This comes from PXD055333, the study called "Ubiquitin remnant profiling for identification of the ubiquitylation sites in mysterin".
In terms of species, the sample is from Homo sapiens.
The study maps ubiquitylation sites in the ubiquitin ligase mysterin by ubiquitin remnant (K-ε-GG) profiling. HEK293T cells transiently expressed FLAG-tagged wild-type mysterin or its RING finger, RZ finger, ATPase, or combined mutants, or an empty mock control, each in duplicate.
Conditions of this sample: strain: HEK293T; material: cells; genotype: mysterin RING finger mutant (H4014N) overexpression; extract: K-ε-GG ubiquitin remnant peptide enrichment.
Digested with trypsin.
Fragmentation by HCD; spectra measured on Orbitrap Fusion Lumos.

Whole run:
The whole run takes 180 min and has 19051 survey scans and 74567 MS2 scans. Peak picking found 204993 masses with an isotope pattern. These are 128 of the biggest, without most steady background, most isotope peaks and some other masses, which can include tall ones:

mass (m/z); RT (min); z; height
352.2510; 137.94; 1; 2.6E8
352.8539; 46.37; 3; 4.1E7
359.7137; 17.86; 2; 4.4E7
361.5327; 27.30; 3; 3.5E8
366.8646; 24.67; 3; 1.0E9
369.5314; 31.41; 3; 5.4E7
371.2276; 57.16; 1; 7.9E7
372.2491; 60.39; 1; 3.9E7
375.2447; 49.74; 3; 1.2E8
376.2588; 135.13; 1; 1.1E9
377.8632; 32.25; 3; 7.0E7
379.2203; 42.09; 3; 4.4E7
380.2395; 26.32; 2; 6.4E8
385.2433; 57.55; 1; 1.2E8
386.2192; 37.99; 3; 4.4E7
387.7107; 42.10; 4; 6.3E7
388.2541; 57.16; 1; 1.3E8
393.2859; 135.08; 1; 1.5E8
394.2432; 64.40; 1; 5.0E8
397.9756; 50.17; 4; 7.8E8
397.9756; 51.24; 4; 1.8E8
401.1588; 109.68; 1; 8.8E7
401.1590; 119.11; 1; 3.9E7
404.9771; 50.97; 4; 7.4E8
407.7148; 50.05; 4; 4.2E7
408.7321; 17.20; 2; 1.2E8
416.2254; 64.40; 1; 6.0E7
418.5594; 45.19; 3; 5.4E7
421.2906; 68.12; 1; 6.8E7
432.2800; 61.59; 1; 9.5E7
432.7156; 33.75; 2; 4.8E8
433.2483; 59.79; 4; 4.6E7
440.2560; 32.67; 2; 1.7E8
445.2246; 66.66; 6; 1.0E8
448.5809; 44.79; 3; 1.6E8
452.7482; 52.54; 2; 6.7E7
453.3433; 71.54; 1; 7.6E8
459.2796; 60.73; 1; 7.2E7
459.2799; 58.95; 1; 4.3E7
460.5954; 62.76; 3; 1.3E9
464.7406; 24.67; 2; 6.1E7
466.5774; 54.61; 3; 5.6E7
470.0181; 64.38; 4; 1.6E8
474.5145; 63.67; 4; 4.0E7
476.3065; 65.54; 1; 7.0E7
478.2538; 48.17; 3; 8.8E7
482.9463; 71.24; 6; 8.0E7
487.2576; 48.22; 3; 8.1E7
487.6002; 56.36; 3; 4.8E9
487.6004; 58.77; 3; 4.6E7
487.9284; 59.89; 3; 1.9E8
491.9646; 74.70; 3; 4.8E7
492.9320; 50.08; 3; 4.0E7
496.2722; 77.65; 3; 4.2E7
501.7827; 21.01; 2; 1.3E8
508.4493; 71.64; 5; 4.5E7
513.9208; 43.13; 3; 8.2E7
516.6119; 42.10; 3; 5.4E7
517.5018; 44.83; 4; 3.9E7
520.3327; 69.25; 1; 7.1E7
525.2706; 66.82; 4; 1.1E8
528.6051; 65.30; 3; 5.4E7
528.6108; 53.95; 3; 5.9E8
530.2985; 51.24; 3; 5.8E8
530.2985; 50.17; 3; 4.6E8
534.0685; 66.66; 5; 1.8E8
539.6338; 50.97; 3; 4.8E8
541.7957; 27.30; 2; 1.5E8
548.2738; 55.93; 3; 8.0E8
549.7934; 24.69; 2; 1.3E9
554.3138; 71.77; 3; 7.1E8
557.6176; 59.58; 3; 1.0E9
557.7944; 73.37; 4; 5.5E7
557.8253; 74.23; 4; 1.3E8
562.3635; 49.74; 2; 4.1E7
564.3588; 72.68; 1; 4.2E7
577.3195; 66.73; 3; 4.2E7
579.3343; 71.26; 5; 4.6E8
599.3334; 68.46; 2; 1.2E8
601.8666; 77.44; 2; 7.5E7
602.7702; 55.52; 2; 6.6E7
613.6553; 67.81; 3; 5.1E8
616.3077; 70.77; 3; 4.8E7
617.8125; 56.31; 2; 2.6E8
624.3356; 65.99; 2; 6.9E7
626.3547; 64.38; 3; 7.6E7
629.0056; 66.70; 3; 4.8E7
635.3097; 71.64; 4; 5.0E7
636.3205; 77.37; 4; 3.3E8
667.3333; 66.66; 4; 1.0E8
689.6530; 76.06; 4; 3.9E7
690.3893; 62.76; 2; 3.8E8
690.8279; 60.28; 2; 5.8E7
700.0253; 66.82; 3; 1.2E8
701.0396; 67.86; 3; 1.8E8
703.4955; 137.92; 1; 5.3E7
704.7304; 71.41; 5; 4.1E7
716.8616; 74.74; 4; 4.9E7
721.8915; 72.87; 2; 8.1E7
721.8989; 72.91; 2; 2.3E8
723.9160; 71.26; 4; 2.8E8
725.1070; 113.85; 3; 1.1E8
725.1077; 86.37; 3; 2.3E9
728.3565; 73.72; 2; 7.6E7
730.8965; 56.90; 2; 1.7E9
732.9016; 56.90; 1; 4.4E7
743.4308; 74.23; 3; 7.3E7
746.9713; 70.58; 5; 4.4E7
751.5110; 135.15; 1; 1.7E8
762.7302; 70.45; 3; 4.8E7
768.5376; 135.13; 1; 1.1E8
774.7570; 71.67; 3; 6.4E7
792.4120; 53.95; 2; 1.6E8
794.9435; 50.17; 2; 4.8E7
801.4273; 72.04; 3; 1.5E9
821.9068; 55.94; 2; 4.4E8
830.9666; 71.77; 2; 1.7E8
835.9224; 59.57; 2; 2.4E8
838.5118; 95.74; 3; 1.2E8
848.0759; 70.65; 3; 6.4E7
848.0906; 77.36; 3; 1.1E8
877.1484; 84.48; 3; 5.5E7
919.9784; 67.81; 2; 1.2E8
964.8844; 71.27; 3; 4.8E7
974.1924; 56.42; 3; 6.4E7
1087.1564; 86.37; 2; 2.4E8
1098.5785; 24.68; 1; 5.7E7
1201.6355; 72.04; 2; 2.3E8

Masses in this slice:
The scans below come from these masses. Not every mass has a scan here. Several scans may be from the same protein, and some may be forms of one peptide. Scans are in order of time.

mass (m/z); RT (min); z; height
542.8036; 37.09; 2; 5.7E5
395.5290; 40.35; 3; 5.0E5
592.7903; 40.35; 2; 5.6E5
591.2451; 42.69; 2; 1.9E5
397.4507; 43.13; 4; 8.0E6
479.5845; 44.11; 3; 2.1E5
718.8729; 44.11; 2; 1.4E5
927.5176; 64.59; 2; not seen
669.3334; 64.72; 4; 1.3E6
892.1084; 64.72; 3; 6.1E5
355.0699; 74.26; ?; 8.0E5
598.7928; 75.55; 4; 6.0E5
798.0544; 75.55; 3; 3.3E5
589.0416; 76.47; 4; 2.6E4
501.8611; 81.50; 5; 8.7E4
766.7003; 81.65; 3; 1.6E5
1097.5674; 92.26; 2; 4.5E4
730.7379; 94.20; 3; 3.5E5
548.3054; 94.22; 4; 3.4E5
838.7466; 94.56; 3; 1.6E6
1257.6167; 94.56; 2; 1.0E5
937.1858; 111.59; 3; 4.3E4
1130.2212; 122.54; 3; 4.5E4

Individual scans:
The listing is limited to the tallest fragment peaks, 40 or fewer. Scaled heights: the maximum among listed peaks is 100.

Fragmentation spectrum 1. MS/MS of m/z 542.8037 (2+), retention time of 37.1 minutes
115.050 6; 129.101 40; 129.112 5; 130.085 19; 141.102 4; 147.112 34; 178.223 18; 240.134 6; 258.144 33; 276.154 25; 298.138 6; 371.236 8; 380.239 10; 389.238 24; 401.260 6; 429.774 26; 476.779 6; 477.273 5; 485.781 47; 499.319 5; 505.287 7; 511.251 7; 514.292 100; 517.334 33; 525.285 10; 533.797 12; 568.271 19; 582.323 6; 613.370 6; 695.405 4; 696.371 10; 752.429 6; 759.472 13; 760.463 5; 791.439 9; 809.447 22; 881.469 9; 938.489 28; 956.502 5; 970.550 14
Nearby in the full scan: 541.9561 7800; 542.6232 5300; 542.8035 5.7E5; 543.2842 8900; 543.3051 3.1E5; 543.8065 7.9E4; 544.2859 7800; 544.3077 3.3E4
Labelled peaks:
129.10  y1-H2O
130.09  y1-NH3
147.11  y1
258.14  y2-H2O
276.15  y2
371.24  y3-H2O
380.24  y6++
389.24  y3
533.80  precursor-H2O++
696.37  b6
759.47  y6
791.44  b7-H2O
809.45  b7
938.49  b8
Assignment: STHEKILEK
Probability: 60%

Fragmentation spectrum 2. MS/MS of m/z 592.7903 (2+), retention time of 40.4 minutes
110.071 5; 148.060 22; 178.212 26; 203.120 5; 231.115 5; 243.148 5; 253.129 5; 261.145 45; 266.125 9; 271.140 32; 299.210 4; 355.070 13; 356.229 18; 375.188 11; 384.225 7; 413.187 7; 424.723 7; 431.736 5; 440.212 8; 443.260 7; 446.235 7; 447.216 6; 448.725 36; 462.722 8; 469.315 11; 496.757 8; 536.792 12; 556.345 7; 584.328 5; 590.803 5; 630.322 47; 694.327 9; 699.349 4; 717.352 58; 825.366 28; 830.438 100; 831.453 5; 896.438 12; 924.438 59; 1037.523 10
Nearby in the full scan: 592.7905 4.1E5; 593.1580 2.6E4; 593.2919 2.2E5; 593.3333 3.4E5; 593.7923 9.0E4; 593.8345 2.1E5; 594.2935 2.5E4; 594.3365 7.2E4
Labelled peaks:
110.07  immonium H
148.06  y1
261.15  y2
266.13  b2
413.19  b6++
462.72  b7++
694.33  b5
825.37  b6
896.44  a7
924.44  b7
1037.52  b8
Assignment: HQK[+114.0429]GEMVLE
Probability: 99%

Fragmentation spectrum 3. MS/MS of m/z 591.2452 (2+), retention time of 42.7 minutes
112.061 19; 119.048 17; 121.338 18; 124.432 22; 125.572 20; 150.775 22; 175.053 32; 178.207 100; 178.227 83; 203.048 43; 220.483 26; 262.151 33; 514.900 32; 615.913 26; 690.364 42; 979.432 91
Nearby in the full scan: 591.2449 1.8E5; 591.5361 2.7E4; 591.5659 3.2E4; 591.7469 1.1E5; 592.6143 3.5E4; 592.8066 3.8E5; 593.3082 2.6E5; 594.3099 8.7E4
Labelled peaks:
175.05  a1
203.05  b1
262.15  y2
690.36  y4
979.43  y6
Assignment: [+42.0106]-C[+57.0215]C[+57.0215]EK[+114.0429]WSR
Probability: 95%

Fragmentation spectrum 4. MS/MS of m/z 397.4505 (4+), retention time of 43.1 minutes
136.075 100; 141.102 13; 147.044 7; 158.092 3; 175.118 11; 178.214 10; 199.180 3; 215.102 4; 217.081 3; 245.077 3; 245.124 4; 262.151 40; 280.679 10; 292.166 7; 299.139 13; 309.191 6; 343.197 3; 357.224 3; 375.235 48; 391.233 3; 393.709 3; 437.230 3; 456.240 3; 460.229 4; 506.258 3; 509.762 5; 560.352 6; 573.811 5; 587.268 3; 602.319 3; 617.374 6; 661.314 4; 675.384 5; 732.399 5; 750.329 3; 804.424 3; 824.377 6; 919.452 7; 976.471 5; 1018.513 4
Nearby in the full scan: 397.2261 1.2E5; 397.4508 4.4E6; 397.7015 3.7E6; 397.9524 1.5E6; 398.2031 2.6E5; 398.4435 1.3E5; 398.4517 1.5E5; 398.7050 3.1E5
Labelled peaks: nothing assigned
Assignment: no reliable match

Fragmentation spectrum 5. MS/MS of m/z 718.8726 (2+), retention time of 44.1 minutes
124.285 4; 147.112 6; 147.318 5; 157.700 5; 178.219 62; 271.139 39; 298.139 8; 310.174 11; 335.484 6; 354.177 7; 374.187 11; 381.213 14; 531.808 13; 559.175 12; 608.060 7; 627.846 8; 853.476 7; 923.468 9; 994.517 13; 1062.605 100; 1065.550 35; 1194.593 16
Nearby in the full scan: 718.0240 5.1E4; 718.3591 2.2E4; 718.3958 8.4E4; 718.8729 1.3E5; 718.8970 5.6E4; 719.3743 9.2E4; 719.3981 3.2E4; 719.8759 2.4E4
Labelled peaks:
147.11  y1
310.17  y2
354.18  b2-H2O
381.21  y3
923.47  y8
994.52  y9
1065.55  y10
1194.59  y11
Assignment: K[+114.0429]EAAENSLVAYK
Probability: 99%

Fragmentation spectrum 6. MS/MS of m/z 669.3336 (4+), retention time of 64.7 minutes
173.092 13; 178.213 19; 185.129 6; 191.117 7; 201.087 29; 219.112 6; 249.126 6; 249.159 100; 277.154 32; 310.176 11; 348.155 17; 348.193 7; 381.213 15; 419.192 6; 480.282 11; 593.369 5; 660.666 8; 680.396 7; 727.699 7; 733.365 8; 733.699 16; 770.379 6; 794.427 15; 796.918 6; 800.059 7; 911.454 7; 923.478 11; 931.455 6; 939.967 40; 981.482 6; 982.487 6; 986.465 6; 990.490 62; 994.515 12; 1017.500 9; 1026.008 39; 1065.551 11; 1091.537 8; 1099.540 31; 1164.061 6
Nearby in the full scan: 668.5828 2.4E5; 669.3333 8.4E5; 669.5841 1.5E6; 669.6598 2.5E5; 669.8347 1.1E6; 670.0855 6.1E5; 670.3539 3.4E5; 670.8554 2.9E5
Compared with scan 5, the neutral mass is about 1237.57 Da heavier. Shared peaks include that scan's y2, y3, y8, y9 and y10.
Labelled peaks:
173.09  internal AT
185.13  internal LA
191.12  internal FA-CO
201.09  internal AE
219.11  internal FA
249.16  a2
277.15  b2
310.18  y2
348.16  internal AEF
348.19  b3
381.21  y3
419.19  internal AEFA
480.28  y4
593.37  y5
660.67  y17+++
680.40  y6
733.37  y19+++
733.70  y19+++ 13C
794.43  y7
796.92  y13++
800.06  y21+++
911.45  y15++
923.48  y8
931.46  y16-NH3++
939.97  y16++
981.48  y17-H2O++
990.49  y17++
994.52  y9
1017.50  y18-NH3++
1026.01  y18++
1065.55  y10
1099.54  y19++
1164.06  y20++
Assignment: YLAEFATGNDRK[+114.0429]EAAENSLVAYK
Probability: 99%

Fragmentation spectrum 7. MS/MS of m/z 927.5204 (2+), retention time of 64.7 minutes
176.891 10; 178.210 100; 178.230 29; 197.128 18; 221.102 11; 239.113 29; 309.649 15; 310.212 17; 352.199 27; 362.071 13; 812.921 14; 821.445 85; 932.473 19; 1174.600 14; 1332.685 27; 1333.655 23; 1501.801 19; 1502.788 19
Labelled peaks:
310.21  b3
812.92  y15-NH3++
821.45  y15++
932.47  y9
1174.60  y10
1332.69  y12
Assignment: LVPVLSAK[+114.0429]AAQASDLEK
Probability: 90%

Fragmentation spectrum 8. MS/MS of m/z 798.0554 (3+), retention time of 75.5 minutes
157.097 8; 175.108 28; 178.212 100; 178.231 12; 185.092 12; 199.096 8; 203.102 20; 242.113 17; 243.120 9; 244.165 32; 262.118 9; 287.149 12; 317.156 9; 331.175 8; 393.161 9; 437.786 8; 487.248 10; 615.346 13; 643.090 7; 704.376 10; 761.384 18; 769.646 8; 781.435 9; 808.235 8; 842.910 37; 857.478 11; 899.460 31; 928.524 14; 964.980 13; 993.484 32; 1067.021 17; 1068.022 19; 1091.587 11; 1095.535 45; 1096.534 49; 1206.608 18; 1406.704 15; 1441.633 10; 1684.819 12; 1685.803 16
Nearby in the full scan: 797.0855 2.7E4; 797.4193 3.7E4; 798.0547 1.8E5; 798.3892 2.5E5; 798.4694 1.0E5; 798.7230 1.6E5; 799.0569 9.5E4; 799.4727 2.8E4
Labelled peaks:
175.11  a2
185.09  b2-H2O
203.10  b2
242.11  b3-H2O
244.17  y2
262.12  internal GFG
393.16  internal GFGM
487.25  y4
615.35  y5
761.38  y12++
842.91  y13++
857.48  y6
899.46  y14++
928.52  y7
964.98  y15++
993.48  y16++
1067.02  y17++
1091.59  y8
1095.54  y18++
1206.61  y9
1406.70  y11
1684.82  y13
Assignment: TTGFGMIYDSLDYAK[+114.0429]KNEPK
Probability: 95%

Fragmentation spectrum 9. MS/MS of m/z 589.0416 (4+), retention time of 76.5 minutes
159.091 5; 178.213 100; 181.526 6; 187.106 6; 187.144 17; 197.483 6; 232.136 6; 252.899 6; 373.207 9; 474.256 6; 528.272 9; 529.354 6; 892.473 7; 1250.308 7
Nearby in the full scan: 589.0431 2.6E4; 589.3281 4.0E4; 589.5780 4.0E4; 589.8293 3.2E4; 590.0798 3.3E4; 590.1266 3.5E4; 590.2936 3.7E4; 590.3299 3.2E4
Labelled peaks:
159.09  immonium W
187.11  y3++
373.21  y3
474.26  y4
Assignment: FDDGIK[+114.0429]LDREGWFSVTPEK
Probability: 60%

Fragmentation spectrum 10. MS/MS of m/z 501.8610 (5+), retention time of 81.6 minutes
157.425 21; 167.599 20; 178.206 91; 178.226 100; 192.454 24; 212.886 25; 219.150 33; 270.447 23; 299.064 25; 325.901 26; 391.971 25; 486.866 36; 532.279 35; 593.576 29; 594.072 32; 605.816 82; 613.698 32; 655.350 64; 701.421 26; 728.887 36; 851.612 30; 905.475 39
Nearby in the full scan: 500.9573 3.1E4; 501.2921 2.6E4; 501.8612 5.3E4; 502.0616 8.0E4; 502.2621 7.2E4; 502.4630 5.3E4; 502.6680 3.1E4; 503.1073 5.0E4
Labelled peaks:
532.28  y10++
605.82  y11++
655.35  y12++
728.89  y13++
Assignment: MYKTTPDVIFVFGFRTHFGGGK
Probability: 60%

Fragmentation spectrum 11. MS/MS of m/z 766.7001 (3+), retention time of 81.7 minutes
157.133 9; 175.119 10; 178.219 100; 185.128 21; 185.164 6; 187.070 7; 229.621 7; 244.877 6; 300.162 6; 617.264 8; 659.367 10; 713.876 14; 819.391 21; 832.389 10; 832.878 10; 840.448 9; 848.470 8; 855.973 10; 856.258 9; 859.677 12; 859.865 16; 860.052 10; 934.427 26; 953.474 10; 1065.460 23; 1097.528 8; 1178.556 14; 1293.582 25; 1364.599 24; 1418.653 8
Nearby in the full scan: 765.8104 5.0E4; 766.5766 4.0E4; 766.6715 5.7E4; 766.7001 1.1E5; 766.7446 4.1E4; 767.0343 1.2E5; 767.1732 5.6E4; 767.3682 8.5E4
Labelled peaks:
157.13  a2
175.12  y1
185.13  b2
659.37  y5
819.39  y6
832.39  y14++
934.43  y7
1065.46  y8
1178.56  y9
1293.58  y10
1364.60  y11
Assignment: LAVTSYADIADLMDC[+57.0215]GNK[+114.0429]AR
Probability: 99%

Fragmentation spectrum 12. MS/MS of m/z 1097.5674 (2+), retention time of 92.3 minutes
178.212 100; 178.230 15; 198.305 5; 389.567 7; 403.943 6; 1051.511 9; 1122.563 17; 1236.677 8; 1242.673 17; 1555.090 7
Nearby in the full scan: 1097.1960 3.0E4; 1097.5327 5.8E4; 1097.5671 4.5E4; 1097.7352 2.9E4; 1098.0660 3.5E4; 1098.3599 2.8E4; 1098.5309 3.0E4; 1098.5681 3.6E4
Labelled peaks:
1051.51  y9
1122.56  y10
1242.67  b10
Assignment: IMTEK[+114.0429]ELLAVAC[+57.0215]EQFLGK
Probability: 60%

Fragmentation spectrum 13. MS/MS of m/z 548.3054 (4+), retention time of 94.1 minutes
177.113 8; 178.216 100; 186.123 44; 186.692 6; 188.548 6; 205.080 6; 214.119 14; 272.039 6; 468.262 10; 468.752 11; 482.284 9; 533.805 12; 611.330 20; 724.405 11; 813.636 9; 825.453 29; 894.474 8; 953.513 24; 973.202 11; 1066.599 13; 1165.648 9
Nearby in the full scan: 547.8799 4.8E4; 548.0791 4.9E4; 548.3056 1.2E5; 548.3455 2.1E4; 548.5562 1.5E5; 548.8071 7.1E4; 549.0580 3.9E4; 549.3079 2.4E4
Labelled peaks:
186.12  a2
214.12  b2
468.26  y8-H2O++
468.75  y8-NH3++
482.28  y4
533.81  y9++
611.33  y5
724.41  y6
825.45  y7
953.51  y8
1066.60  y9
1165.65  y10
Assignment: NVQDIK[+114.0429]NVVLQTLEGHLR
Probability: 90%

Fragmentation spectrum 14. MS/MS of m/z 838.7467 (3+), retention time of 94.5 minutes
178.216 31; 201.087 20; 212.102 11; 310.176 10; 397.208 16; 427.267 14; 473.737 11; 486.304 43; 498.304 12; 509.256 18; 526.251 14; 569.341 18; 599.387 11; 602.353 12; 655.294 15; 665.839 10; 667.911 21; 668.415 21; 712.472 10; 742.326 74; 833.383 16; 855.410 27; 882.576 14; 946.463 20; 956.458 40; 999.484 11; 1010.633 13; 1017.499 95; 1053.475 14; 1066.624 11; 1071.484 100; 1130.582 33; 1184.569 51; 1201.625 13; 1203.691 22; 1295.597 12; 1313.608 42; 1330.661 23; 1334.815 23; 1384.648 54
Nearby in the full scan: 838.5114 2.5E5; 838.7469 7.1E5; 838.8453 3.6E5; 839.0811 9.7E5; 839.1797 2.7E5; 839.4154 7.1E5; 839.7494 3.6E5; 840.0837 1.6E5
Labelled peaks:
201.09  internal AE
310.18  y2
397.21  y3
427.27  b3
473.74  b8++
498.30  b4
509.26  b9++
526.25  y4
569.34  b5
655.29  y5
665.84  b12++
742.33  y6
855.41  y7
946.46  b8
956.46  y8
999.48  b9-H2O
1017.50  b9
1053.48  y9-H2O
1071.48  y9
1130.58  b10
1184.57  y10
1201.63  b11
1295.60  y11-H2O
1313.61  y11
1330.66  b12
1384.65  y12
Assignment: LAK[+114.0429]AAFDDAIAELDTLSEESYK
Probability: 99%

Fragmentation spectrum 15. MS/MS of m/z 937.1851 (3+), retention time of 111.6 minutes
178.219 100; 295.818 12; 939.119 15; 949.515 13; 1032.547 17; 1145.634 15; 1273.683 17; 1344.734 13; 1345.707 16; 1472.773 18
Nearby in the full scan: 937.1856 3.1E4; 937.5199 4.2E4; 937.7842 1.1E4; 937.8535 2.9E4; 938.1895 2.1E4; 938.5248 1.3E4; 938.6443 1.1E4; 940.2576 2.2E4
Labelled peaks:
1032.55  y8
1145.63  y9
1273.68  y10
1344.73  y11
1472.77  y12
Assignment: DIQTLILQVEALQAQLGEQTK[+114.0429]LSR
Probability: 60%

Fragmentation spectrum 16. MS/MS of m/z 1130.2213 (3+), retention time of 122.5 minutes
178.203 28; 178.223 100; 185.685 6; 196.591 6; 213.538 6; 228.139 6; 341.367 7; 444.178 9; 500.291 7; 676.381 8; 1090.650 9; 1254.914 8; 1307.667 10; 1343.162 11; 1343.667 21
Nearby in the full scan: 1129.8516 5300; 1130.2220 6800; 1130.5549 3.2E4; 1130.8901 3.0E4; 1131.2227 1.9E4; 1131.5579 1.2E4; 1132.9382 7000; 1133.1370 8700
Labelled peaks:
676.38  y5
1090.65  y9
1307.67  y21++
1343.16  y22++
1343.67  y22++ 13C
Assignment: AAFDDAIAELDTLSEESYK[+114.0429]DSTLIM[+15.9949]QLLR
Probability: 60%

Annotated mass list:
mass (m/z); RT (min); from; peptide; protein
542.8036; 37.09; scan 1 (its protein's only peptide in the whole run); STHEKILEK (uncertain); PLCB4, if the peptide is right (rests on one peptide)
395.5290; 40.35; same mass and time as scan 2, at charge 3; HQK[+114.0429]GEMVLE; DEGS1
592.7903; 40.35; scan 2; HQK[+114.0429]GEMVLE; DEGS1
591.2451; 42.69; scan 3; [+42.0106]-C[+57.0215]C[+57.0215]EK[+114.0429]WSR; TGS1
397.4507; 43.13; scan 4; unassigned; -
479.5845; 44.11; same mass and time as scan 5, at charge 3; K[+114.0429]EAAENSLVAYK; YWHAE
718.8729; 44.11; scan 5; K[+114.0429]EAAENSLVAYK; YWHAE
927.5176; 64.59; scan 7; LVPVLSAK[+114.0429]AAQASDLEK; TALDO1
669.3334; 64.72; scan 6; YLAEFATGNDRK[+114.0429]EAAENSLVAYK; YWHAE
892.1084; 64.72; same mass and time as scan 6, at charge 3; YLAEFATGNDRK[+114.0429]EAAENSLVAYK; YWHAE
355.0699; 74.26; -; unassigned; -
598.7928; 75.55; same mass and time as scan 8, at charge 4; TTGFGMIYDSLDYAK[+114.0429]KNEPK; RPS24
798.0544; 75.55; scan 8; TTGFGMIYDSLDYAK[+114.0429]KNEPK; RPS24
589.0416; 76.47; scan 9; FDDGIK[+114.0429]LDREGWFSVTPEK (uncertain); TGS1, if the peptide is right
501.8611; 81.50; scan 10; MYKTTPDVIFVFGFRTHFGGGK (uncertain); RPS24, if the peptide is right
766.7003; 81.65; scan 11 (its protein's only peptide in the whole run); LAVTSYADIADLMDC[+57.0215]GNK[+114.0429]AR; KIF1C (rests on one peptide)
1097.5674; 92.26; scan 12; IMTEK[+114.0429]ELLAVAC[+57.0215]EQFLGK (uncertain); FLOT2, if the peptide is right
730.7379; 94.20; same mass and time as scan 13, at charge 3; NVQDIK[+114.0429]NVVLQTLEGHLR; FLOT2
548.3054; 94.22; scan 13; NVQDIK[+114.0429]NVVLQTLEGHLR; FLOT2
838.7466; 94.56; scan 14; LAK[+114.0429]AAFDDAIAELDTLSEESYK; YWHAE
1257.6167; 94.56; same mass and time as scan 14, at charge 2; LAK[+114.0429]AAFDDAIAELDTLSEESYK; YWHAE
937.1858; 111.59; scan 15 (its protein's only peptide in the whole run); DIQTLILQVEALQAQLGEQTK[+114.0429]LSR (uncertain); CCDC77, if the peptide is right (rests on one peptide)
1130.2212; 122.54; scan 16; AAFDDAIAELDTLSEESYK[+114.0429]DSTLIM[+15.9949]QLLR (uncertain); YWHAE, if the peptide is right

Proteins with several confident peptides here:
- Scans 5, 6 and 14: 3 peptides of 14-3-3 protein epsilon (YWHAE, P62258). These scans cover residues 131-153 and 194-215 of its 255 residues. Scan 16 may belong here too.